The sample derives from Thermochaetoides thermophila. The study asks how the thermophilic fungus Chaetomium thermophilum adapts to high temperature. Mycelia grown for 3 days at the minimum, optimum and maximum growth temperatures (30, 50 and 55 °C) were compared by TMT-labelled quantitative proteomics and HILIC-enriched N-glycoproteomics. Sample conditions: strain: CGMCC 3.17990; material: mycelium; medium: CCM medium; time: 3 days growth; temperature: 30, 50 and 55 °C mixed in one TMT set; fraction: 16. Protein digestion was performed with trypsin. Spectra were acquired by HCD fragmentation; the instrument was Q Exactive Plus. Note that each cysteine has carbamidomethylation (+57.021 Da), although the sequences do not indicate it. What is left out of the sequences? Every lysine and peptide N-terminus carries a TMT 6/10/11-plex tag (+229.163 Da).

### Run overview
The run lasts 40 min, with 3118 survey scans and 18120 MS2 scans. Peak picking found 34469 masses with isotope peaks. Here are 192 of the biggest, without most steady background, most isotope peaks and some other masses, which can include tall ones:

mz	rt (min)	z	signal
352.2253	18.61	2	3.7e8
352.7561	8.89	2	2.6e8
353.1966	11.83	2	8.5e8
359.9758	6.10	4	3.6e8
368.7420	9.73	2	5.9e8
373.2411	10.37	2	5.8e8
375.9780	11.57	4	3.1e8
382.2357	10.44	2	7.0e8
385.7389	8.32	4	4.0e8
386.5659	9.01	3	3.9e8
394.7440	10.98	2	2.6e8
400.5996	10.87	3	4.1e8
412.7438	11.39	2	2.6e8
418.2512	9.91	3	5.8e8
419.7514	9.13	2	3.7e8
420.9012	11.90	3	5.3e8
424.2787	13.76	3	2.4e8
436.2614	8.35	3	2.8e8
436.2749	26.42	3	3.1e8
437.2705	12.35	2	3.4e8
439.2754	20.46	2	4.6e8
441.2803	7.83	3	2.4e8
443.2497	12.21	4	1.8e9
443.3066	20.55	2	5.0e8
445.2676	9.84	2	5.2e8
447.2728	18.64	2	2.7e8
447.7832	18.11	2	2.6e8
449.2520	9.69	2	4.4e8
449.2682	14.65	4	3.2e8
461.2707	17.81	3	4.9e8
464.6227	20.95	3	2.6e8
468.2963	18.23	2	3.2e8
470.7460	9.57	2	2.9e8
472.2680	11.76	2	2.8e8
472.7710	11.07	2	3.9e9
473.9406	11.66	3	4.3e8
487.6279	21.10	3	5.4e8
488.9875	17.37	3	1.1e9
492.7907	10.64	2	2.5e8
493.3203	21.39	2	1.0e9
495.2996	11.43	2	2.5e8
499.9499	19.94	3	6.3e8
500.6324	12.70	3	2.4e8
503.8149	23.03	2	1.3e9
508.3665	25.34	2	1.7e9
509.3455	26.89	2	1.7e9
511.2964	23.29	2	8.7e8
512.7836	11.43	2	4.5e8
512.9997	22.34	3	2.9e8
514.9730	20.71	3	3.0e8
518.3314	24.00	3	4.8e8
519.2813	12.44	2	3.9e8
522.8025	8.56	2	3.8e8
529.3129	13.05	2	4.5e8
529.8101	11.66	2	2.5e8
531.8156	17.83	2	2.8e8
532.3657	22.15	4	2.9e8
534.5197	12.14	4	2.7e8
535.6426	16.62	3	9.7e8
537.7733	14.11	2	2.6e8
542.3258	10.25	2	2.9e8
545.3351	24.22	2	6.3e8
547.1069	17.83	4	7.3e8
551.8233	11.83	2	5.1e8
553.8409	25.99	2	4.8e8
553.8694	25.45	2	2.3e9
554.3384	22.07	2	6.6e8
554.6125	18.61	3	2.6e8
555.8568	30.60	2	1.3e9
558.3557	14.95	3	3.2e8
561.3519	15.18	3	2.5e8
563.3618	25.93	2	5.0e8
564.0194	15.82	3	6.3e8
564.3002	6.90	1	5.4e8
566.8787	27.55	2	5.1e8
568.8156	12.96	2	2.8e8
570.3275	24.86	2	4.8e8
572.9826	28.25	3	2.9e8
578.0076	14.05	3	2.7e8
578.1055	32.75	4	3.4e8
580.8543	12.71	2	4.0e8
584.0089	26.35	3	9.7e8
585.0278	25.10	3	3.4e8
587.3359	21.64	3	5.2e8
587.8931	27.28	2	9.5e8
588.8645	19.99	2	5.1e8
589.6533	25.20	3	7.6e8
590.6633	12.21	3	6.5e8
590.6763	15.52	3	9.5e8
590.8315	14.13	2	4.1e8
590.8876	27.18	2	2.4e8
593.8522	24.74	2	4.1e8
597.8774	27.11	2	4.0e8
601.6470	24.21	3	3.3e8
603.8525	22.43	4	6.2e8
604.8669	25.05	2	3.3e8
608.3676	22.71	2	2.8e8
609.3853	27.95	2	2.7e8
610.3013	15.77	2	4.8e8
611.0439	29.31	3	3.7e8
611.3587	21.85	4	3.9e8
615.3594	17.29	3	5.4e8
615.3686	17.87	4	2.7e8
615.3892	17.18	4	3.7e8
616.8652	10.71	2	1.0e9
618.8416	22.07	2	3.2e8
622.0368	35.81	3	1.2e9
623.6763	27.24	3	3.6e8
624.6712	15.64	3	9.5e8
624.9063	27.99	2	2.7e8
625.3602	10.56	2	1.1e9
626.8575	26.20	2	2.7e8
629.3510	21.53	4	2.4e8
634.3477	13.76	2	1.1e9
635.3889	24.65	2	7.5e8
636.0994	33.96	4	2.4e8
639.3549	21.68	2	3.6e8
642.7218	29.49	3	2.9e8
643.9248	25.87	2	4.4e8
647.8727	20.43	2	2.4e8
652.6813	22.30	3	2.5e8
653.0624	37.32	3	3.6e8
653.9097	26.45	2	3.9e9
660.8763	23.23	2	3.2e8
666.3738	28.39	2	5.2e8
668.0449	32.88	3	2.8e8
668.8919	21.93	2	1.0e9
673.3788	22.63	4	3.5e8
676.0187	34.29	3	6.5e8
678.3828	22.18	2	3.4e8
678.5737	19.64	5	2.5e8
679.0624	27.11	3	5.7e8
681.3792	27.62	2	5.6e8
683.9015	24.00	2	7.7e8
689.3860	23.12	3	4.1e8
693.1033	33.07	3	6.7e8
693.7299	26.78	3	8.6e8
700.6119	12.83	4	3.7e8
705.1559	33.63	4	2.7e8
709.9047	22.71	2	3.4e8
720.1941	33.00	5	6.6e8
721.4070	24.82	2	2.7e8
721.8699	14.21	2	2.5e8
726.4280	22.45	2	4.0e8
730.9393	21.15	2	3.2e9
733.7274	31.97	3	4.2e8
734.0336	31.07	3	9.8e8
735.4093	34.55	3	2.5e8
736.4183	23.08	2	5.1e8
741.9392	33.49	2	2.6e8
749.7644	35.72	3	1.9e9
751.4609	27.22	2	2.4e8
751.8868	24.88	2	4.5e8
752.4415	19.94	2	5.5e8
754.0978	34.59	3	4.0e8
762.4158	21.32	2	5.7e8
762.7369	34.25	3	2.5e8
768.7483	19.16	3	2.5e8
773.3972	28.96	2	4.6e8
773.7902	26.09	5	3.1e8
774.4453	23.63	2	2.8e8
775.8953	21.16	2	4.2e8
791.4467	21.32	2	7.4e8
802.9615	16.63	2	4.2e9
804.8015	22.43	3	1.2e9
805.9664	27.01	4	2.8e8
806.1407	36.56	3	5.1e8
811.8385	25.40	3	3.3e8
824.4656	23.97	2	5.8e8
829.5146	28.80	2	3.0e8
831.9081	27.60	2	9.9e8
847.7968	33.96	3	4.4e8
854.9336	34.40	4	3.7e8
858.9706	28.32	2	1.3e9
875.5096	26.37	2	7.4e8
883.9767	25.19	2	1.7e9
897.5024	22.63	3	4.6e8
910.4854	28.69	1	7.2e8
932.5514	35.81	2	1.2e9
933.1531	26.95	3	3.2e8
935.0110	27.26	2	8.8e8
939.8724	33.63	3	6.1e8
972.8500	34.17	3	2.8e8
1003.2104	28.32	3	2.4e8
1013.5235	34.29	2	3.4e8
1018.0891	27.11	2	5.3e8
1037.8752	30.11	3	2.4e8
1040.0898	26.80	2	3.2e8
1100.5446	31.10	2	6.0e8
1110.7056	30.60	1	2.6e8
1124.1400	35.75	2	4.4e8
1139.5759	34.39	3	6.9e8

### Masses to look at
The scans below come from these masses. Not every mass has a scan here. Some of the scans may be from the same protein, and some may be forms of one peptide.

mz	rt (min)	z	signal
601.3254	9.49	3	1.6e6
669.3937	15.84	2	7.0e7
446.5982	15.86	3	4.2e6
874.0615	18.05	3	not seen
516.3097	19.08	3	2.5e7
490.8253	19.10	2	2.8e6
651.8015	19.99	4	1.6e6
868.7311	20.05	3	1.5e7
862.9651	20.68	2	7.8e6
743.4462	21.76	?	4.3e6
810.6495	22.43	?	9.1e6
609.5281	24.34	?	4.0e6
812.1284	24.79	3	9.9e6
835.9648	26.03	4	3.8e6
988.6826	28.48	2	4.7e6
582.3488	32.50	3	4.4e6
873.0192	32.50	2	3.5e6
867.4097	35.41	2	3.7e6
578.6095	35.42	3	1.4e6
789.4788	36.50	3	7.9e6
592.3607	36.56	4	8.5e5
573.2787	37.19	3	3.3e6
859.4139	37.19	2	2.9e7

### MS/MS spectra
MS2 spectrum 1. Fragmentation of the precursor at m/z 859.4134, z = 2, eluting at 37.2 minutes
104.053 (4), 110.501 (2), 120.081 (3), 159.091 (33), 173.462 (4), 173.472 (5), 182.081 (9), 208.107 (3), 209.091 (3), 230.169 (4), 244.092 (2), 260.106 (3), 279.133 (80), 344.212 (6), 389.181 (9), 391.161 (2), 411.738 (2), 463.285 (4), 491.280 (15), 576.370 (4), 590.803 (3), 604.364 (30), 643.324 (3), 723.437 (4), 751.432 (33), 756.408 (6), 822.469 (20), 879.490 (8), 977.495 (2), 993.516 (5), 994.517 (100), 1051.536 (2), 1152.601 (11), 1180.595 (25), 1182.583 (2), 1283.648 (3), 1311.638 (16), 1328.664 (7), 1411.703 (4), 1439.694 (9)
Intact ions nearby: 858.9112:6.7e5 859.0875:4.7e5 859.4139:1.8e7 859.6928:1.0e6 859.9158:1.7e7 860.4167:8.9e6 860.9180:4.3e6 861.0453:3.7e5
Fragment ions: y1 (182.081), y2 (279.133), b1 (344.212), b2 (491.280), b3 (604.364), b4 (751.432), b5 (822.469), b6 (879.490), b7 (994.517), b8 (1180.595), b9 (1311.638), b10 (1439.694), y3-H2O (389.181), b7-NH3 (977.495), a2 (463.285), a3 (576.370), a4 (723.437), a8 (1152.601), a9 (1283.648), a10 (1411.703), int. AGD (244.092), int. MQ (260.106), int. FAGD (391.161), imm. M (104.053), imm. F (120.081), imm. W (159.091), whole tag (230.169)
Likeliest peptide: NFLFAGDWMQPY, firm

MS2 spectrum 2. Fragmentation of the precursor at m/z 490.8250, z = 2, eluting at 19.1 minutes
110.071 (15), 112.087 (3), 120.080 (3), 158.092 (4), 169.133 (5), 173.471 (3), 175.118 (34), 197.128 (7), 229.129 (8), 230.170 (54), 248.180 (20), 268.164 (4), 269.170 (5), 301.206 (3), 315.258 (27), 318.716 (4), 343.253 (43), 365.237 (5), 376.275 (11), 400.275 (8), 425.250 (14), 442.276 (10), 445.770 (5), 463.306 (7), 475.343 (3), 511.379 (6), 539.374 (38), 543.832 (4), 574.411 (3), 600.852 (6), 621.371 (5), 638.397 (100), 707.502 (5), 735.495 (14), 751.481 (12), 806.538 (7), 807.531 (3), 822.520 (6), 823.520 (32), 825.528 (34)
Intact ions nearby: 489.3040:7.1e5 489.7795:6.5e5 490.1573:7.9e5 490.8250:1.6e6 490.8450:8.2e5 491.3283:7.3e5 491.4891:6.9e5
Fragment ions: y1 (175.118), y4 (442.276), y6 (638.397), b1 (343.253), b3 (539.374), b5 (735.495), b6 (806.538), y1-NH3 (158.092), y2-NH3 (229.129), y4-NH3 (425.250), y6-NH3 (621.371), a1 (315.258), a3 (511.379), a5 (707.502), int. PV-CO (169.133), int. PV (197.128), int. PVA (268.164), imm. R-NH3 (112.087), whole tag (230.170)
Likeliest peptide: LPVPVAR, good

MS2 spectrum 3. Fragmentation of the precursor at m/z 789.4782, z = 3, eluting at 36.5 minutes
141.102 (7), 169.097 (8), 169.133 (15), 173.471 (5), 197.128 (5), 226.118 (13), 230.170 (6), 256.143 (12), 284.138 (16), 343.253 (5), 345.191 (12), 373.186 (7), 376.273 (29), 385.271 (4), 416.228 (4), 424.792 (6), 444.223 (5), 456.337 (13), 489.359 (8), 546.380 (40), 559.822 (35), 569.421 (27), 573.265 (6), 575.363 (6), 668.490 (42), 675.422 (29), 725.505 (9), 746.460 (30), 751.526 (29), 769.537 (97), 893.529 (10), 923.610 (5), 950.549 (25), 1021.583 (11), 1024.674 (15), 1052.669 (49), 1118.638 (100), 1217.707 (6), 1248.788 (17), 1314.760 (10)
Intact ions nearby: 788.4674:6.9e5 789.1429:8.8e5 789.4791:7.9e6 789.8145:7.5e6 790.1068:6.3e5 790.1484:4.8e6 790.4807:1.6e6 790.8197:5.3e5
Fragment ions: y1 (376.273), y2 (489.359), y3 (546.380), y4 (675.422), y5 (746.460), y6 (893.529), y7 (950.549), y8 (1021.583), y9 (1118.638), y9++ (559.822), y10 (1217.707), y11 (1314.760), b1 (343.253), b2 (456.337), b3 (569.421), b4 (668.490), b5 (769.537), b7 (1052.669), b9 (1248.788), b5-H2O (751.526), a7 (1024.674), int. PA-CO (141.102), int. PA (169.097), int. PV-CO (169.133), int. PV (197.128), int. PAG (226.118), int. PW-CO (256.143), int. PW (284.138), int. PAGF (373.186), int. PAGFA (444.223), int. PAGFAE (573.265), whole tag (230.170)
Likeliest peptide: LLLVTPWPVPAGFAEGLK, firm

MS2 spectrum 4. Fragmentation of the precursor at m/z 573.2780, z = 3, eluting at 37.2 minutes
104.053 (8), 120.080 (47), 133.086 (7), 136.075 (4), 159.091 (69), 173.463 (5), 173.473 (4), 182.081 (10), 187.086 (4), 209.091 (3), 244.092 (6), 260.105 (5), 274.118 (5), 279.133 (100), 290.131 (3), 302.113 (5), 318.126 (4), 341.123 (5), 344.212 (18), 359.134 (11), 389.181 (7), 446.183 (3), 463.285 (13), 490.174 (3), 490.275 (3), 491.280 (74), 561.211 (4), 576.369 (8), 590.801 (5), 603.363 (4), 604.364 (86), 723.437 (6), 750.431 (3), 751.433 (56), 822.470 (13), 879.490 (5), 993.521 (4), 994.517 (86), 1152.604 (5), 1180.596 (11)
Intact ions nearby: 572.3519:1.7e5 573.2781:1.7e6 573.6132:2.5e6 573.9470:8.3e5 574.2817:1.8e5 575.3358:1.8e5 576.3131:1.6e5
Same neutral mass as scan 1, in a different charge state and at about the same time. The peaks in common include scan 1's b3, b4, b5, b6, b7, b8, y1 and y2.
Fragment ions: y1 (182.081), y2 (279.133), b1 (344.212), b2 (491.280), b3 (604.364), b4 (751.433), b5 (822.470), b6 (879.490), b7 (994.517), b8 (1180.596), y3-H2O (389.181), a2 (463.285), a3 (576.369), a4 (723.437), a8 (1152.604), int. AGD (244.092), int. MQ (260.105), int. DW-CO (274.118), int. WM-CO (290.131), int. DW (302.113), int. WM (318.126), int. GDW (359.134), int. WMQ (446.183), int. GDWM (490.174), int. DWMQ (561.211), imm. M (104.053), imm. F (120.080), imm. Y (136.075), imm. W (159.091)
Likeliest peptide: NFLFAGDWMQPY, firm

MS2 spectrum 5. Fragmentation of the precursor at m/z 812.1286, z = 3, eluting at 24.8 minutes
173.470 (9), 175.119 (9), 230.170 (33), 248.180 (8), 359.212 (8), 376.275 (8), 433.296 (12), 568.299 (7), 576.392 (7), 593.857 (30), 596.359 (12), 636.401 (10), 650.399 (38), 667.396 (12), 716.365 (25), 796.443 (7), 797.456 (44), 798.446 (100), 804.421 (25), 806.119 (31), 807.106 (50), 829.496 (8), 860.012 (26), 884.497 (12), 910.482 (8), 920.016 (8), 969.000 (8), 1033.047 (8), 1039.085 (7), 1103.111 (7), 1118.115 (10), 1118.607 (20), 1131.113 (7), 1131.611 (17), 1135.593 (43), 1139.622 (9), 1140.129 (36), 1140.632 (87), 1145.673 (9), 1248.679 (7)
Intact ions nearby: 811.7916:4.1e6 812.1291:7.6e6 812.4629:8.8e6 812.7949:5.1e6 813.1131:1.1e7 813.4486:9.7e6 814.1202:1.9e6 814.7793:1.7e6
Fragment ions: y1 (376.275), y2 (433.296), y3 (596.359), y4 (667.396), y5 (796.443), y6 (910.482), y9 (1135.593), y9++ (568.299), y10 (1248.679), y12++ (860.012), b1 (359.212), b4 (716.365), b6++ (593.857), b7++ (650.399), b12++ (884.497), b13++ (920.016), parent-H2O+++ (806.119), whole tag (230.170)
Likeliest peptide: ELEDLKLPGANEAYGK, firm

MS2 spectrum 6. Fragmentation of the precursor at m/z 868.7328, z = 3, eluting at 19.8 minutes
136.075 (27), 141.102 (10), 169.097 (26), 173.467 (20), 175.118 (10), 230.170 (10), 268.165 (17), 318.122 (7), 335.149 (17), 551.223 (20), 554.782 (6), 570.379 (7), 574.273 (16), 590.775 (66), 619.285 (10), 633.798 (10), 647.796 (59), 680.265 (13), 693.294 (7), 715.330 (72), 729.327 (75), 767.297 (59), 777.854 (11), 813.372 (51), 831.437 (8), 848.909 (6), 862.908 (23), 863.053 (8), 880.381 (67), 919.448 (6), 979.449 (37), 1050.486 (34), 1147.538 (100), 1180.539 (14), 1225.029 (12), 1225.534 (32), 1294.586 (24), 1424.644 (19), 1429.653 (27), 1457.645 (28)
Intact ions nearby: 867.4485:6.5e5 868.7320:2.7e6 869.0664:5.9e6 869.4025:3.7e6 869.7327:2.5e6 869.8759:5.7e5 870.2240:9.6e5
Fragment ions: y1 (175.118), y2 (335.149), y4 (551.223), y5 (680.265), y6 (767.297), y7 (880.381), y8 (979.449), y9 (1050.486), y10 (1147.538), y10++ (574.273), y13 (1424.644), b8 (1180.539), b8++ (590.775), b9++ (619.285), b10 (1294.586), b10++ (647.796), b11 (1457.645), b11++ (729.327), b12++ (777.854), b13++ (813.372), b14++ (862.908), b15++ (919.448), y2-NH3 (318.122), b5-NH3 (831.437), a11 (1429.653), parent-NH3+++ (863.053), int. PA-CO (141.102), int. PA (169.097), int. PAV (268.165), imm. Y (136.075), whole tag (230.170)
Likeliest peptide: YRPMACGDGGYPAVLSESECR, firm

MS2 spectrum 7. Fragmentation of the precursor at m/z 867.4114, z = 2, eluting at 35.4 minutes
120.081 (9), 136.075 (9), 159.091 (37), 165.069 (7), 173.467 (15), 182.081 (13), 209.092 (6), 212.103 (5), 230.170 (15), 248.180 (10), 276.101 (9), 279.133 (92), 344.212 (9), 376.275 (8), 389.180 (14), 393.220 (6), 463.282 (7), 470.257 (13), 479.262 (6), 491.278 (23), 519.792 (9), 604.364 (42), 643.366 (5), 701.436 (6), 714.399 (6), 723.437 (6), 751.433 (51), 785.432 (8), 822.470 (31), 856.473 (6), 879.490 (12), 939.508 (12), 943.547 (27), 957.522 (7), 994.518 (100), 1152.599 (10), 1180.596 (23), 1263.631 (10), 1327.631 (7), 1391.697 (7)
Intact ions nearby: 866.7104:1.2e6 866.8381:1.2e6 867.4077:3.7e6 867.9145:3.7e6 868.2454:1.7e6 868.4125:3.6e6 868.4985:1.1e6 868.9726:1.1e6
Against scan 1, the neutral mass is about 16.00 Da heavier. Recurring here: that scan's b3, b4, b5, b6, b7, b8, y1 and y2. Shifted by that mass: scan 1's b9 to 1327.631.
Fragment ions: y1 (182.081), y2 (279.133), b1 (344.212), b2 (491.278), b3 (604.364), b4 (751.433), b5 (822.470), b6 (879.490), b7 (994.518), b8 (1180.596), b9 (1327.631), y3-H2O (389.180), b9-CH4SO (1263.631), b10-CH4SO (1391.697), a2 (463.282), a4 (723.437), a8 (1152.599), int. M(+15.99)Q (276.101), int. FLFA (479.262), imm. F (120.081), imm. Y (136.075), imm. W (159.091), whole tag (230.170)
Likeliest peptide: NFLFAGDWM(+15.99)QPY, firm

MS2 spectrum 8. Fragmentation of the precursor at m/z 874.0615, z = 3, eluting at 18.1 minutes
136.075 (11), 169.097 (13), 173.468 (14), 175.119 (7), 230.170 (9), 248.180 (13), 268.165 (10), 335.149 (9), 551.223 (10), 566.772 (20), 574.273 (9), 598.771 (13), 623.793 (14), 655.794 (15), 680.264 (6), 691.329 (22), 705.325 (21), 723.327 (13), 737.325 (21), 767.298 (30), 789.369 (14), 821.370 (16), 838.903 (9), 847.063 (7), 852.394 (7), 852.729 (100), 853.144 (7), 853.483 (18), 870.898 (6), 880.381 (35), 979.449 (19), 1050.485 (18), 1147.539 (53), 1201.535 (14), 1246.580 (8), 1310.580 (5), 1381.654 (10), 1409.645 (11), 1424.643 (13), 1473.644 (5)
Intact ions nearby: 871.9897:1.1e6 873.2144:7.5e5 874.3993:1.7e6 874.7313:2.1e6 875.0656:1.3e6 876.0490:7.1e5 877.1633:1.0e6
Relative to scan 6, the neutral mass is about 15.99 Da heavier. Shared peaks include that scan's y5, y6, y7, y8, y9, y10, y10++ and y13. Moved by the same mass, divided by the ion's charge: that scan's b8++ to 598.771, b10 to 1310.580, b10++ to 655.794, b11 to 1473.644, b11++ to 737.325.
Fragment ions: y1 (175.119), y2 (335.149), y4 (551.223), y5 (680.264), y6 (767.298), y7 (880.381), y8 (979.449), y9 (1050.485), y10 (1147.539), y10++ (574.273), y13 (1424.643), b8++ (598.771), b10 (1310.580), b10++ (655.794), b11 (1473.644), b11++ (737.325), b13++ (821.370), b14++ (870.898), b10-CH4SO (1246.580), b11-CH4SO (1409.645), parent-CH4SO+++ (852.729), int. PA (169.097), int. PAV (268.165), imm. Y (136.075), whole tag (230.170)
Likeliest peptide: YRPM(+15.99)ACGDGGYPAVLSESECR, firm

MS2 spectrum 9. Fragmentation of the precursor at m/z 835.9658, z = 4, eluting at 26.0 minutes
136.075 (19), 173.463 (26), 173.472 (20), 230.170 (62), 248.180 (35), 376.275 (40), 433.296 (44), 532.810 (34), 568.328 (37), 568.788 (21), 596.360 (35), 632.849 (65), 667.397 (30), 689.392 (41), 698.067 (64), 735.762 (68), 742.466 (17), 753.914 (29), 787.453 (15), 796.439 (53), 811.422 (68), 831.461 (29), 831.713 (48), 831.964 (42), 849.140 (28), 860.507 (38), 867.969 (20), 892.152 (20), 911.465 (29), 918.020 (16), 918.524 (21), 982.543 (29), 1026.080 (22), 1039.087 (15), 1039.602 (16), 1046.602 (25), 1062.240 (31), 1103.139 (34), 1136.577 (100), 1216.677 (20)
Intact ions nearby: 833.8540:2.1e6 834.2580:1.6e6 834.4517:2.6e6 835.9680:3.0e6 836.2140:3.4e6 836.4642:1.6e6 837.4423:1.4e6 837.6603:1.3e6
Against scan 5, the neutral mass is about 906.47 Da heavier. Recurring here: that scan's y1, y2, y3, y4 and y5.
Fragment ions: y1 (376.275), y2 (433.296), y3 (596.360), y4 (667.397), y5 (796.439), y6 (911.465), y9 (1136.577), y9++ (568.788), y12++ (860.507), y13++ (918.020), y14++ (982.543), y15++ (1039.087), b5++ (532.810), b6++ (568.328), b7++ (632.849), b8++ (689.392), b9++ (753.914), b10++ (811.422), b11++ (867.969), b12++ (1046.602), b12+++ (698.067), b13++ (1103.139), b13+++ (735.762), b17+++ (849.140), b18+++ (892.152), parent-H2O++++ (831.461), parent-NH3++++ (831.713), imm. Y (136.075), whole tag (230.170), parent-NH3++++ isotope (831.964), y13++ isotope (918.524)
Likeliest peptide: KSFNEAELEDLKLPGAN(+0.98)EAYGK, firm

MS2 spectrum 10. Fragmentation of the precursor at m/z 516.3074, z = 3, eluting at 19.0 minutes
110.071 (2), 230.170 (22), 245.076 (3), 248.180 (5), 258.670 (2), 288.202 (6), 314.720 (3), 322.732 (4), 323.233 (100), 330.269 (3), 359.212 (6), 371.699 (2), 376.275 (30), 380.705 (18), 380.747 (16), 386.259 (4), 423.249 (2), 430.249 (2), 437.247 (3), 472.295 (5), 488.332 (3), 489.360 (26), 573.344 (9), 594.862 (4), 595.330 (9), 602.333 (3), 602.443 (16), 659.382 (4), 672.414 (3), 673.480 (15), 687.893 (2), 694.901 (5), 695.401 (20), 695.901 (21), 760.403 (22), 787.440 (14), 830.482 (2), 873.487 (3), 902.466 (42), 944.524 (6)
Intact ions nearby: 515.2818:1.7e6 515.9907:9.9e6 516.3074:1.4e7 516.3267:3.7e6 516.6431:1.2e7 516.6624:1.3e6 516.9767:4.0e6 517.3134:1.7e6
Fragment ions: y1 (376.275), y3++ (323.233), y4++ (380.747), y8++ (594.862), b1 (359.212), b2 (472.295), b3 (573.344), b4 (672.414), b5 (787.440), b6 (902.466), y3-NH3++ (314.720), whole tag (230.170)
Likeliest peptide: ELTVDDLRK, good

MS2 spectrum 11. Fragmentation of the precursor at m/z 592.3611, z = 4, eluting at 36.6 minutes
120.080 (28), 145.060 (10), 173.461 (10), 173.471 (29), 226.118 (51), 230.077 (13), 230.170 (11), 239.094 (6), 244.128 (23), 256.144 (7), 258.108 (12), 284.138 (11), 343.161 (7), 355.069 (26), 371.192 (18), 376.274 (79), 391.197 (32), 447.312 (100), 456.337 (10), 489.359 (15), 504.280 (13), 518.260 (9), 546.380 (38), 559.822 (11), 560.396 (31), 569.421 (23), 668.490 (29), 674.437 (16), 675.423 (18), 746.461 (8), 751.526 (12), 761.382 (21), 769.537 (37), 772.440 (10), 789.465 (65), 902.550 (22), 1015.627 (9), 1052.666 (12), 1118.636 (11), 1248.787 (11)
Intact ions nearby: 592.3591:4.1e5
The same neutral mass as scan 3, at another charge and at about the same time. Shared peaks include scan 3's b9, y1, y2, y3, y4, y5, y9 and y9++.
Fragment ions: y1 (376.274), y2 (489.359), y3 (546.380), y4 (675.423), y5 (746.461), y9 (1118.636), y9++ (559.822), b2 (456.337), b3 (569.421), b4 (668.490), b5 (769.537), b7 (1052.666), b9 (1248.787), b5-H2O (751.526), int. PAG (226.118), int. AEG (258.108), int. AEGL (371.192), imm. F (120.080), whole tag (230.170)
Likeliest peptide: LLLVTPWPVPAGFAEGLK, firm

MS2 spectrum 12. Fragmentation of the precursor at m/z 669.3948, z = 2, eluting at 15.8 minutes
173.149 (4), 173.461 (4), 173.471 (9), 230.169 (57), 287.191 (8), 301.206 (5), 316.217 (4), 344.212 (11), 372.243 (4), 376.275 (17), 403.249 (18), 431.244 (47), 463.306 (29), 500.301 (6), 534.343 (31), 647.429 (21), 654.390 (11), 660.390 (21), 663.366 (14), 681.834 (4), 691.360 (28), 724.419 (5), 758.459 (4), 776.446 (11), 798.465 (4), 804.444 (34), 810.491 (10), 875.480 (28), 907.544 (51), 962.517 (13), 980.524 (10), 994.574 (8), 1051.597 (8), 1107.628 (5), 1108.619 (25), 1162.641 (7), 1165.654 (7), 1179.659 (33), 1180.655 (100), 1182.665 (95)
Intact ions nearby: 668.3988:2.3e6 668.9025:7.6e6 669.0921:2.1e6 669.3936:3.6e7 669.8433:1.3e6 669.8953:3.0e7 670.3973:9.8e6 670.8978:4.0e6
Fragment ions: y1 (376.275), y2 (463.306), y3 (534.343), y4 (647.429), y5 (810.491), y6 (907.544), y7 (994.574), y8 (1051.597), b1 (287.191), b2 (344.212), b3 (431.244), b5 (691.360), b6 (804.444), b7 (875.480), b8 (962.517), a2 (316.217), a3 (403.249), a5 (663.366), a6 (776.446), parent-H2O++ (660.390), whole tag (230.169)
Likeliest peptide: GGSPYLASK, firm

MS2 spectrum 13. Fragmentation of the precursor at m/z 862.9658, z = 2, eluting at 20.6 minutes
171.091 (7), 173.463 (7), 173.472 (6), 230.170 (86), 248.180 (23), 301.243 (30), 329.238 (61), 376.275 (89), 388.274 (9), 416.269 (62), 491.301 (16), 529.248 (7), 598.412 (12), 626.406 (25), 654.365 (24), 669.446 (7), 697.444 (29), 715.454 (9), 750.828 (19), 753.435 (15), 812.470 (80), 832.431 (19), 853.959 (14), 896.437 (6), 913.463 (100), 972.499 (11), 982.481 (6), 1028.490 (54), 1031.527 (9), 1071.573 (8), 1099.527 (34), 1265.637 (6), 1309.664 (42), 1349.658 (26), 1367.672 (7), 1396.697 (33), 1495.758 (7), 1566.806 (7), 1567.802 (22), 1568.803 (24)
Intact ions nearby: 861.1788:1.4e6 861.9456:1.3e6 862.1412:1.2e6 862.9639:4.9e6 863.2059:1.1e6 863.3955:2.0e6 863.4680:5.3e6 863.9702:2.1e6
Fragment ions: y1 (376.275), y2 (491.301), y3 (654.365), y4 (753.435), y5 (913.463), y6 (1028.490), y7 (1099.527), y9 (1309.664), y10 (1396.697), b1 (329.238), b2 (416.269), b4 (626.406), b5 (697.444), b6 (812.470), b7 (972.499), b8 (1071.573), b10 (1349.658), y5-NH3 (896.437), a1 (301.243), a2 (388.274), a4 (598.412), a5 (669.446), parent-H2O++ (853.959), whole tag (230.170)
Likeliest peptide: VSPIAN(+0.98)CVYDK, firm

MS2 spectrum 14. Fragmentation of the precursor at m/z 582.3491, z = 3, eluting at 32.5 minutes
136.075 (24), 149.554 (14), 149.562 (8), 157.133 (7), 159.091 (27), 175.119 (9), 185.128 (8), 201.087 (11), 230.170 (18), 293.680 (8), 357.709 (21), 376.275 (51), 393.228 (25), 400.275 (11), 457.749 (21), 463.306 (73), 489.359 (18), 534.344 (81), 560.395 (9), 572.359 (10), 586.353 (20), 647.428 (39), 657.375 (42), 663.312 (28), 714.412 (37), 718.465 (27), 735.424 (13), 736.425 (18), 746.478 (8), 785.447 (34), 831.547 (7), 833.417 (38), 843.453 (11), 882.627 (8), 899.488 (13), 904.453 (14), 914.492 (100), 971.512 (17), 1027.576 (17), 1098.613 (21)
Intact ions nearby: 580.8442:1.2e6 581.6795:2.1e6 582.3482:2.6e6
Fragment ions: y1 (376.275), y2 (463.306), y3 (534.344), y4 (647.428), y5 (718.465), y6 (831.547), b2 (400.275), b3 (586.353), b4 (714.412), b5 (785.447), b6 (914.492), b7 (1027.576), b8 (1098.613), int. LA-CO (157.133), int. LA (185.128), int. AE (201.087), imm. W (159.091), whole tag (230.170)
Likeliest peptide: GIWQAELALASK, firm

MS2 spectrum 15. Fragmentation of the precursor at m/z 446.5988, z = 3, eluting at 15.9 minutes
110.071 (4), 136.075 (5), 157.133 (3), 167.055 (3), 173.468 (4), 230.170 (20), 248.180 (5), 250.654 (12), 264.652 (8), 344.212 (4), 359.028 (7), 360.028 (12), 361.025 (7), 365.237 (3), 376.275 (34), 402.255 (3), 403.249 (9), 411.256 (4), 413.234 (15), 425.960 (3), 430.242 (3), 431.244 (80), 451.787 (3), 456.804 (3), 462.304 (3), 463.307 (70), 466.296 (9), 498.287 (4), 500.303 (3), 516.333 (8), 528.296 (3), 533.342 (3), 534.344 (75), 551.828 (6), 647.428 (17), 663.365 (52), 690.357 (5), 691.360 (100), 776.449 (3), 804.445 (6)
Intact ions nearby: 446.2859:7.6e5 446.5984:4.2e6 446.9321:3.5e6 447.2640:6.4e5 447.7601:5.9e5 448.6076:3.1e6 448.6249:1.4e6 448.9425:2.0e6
The same neutral mass as scan 12, in a different charge state and at about the same time. Recurring here: that scan's b2, b3, b5, b6, y1, y2, y3 and y4.
Fragment ions: y1 (376.275), y2 (463.307), y3 (534.344), y4 (647.428), b2 (344.212), b3 (431.244), b4 (528.296), b5 (691.360), b6 (804.445), y3-H2O (516.333), b3-H2O (413.234), a3 (403.249), a4 (500.303), a5 (663.365), a6 (776.449), imm. Y (136.075), whole tag (230.170)
Likeliest peptide: GGSPYLASK, firm

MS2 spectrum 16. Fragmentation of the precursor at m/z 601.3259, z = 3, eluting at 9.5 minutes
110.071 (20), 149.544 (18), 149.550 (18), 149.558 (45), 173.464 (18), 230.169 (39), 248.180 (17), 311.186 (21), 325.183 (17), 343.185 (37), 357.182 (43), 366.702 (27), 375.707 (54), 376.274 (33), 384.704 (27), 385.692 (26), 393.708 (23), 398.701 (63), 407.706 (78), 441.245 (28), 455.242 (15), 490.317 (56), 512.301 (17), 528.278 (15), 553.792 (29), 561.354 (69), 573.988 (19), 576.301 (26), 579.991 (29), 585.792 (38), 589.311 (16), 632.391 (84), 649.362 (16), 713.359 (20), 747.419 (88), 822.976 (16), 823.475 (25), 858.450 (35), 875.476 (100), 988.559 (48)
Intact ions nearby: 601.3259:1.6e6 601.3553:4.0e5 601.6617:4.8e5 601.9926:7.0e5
Fragment ions: y1 (376.274), y2 (490.317), y3 (561.354), y4 (632.391), y5 (747.419), y6 (875.476), y7 (988.559), b3 (576.301), b4 (713.359), b4++ (357.182), b5++ (407.706), b7++ (528.278), b8++ (585.792), y6-NH3 (858.450), b3-CH4SO (512.301), b4-CH4SO (649.362), b5-H2O++ (398.701), b6-H2O++ (455.242), parent-CH4SO+++ (579.991), imm. H (110.071), whole tag (230.169)
Likeliest peptide: AQM(+15.99)HTIQDAANK, firm

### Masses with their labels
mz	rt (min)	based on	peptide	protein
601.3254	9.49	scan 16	AQM(+15.99)HTIQDAANK	Oxidoreductase-like protein (G0S4Y2)
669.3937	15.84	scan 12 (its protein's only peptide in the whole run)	GGSPYLASK	Mitochondrial import inner membrane translocase subunit TIM14 (G0S5X7) (rests on one peptide)
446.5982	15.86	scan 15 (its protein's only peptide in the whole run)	GGSPYLASK	Mitochondrial import inner membrane translocase subunit TIM14 (G0S5X7) (rests on one peptide)
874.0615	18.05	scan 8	YRPM(+15.99)ACGDGGYPAVLSESECR	Carboxypeptidase (G0S6J5)
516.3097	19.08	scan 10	ELTVDDLRK	AIM41
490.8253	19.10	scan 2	LPVPVAR	Geranylgeranyl transferase type-2 subunit alpha (G0RXX9)
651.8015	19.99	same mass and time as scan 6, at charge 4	YRPMACGDGGYPAVLSESECR	Carboxypeptidase (G0S6J5)
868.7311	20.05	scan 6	YRPMACGDGGYPAVLSESECR	Carboxypeptidase (G0S6J5)
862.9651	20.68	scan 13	VSPIAN(+0.98)CVYDK	AIM41
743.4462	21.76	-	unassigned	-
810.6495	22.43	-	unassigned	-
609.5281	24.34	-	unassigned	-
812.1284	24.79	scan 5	ELEDLKLPGANEAYGK	Carboxypeptidase (G0S6J5)
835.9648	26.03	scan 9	KSFNEAELEDLKLPGAN(+0.98)EAYGK	Carboxypeptidase (G0S6J5)
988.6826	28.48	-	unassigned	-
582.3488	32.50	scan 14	GIWQAELALASK	Geranylgeranyl transferase type-2 subunit alpha (G0RXX9)
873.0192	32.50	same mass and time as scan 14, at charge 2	GIWQAELALASK	Geranylgeranyl transferase type-2 subunit alpha (G0RXX9)
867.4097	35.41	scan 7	NFLFAGDWM(+15.99)QPY	Carboxypeptidase (G0S6J5)
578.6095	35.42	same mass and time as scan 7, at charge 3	NFLFAGDWM(+15.99)QPY	Carboxypeptidase (G0S6J5)
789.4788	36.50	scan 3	LLLVTPWPVPAGFAEGLK	Oxidoreductase-like protein (G0S4Y2)
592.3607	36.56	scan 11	LLLVTPWPVPAGFAEGLK	Oxidoreductase-like protein (G0S4Y2)
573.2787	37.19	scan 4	NFLFAGDWMQPY	Carboxypeptidase (G0S6J5)
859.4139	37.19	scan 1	NFLFAGDWMQPY	Carboxypeptidase (G0S6J5)

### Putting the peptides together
- Scans 1, 4, 5, 6, 7, 8 and 9: 4 peptides of Carboxypeptidase (CTHT_0026440, G0S6J5, Chaetomium thermophilum). These scans cover residues 320-340, 438-449 and 491-512 of its 554 residues.
- Scans 2 and 14: 2 peptides of Geranylgeranyl transferase type-2 subunit alpha (CTHT_0004670, G0RXX9, Chaetomium thermophilum). These scans cover residues 193-211 of its 426 residues.
- Scans 3, 11 and 16: 2 peptides of Oxidoreductase-like protein (CTHT_0032080, G0S4Y2, Chaetomium thermophilum). These scans cover residues 485-502 and 620-631 of its 835 residues.
- Scans 10 and 13: 2 peptides of Altered inheritance of mitochondria protein 41 (AIM41, G0S860, Chaetomium thermophilum). These scans cover residues 142-150 and 182-192 of its 347 residues.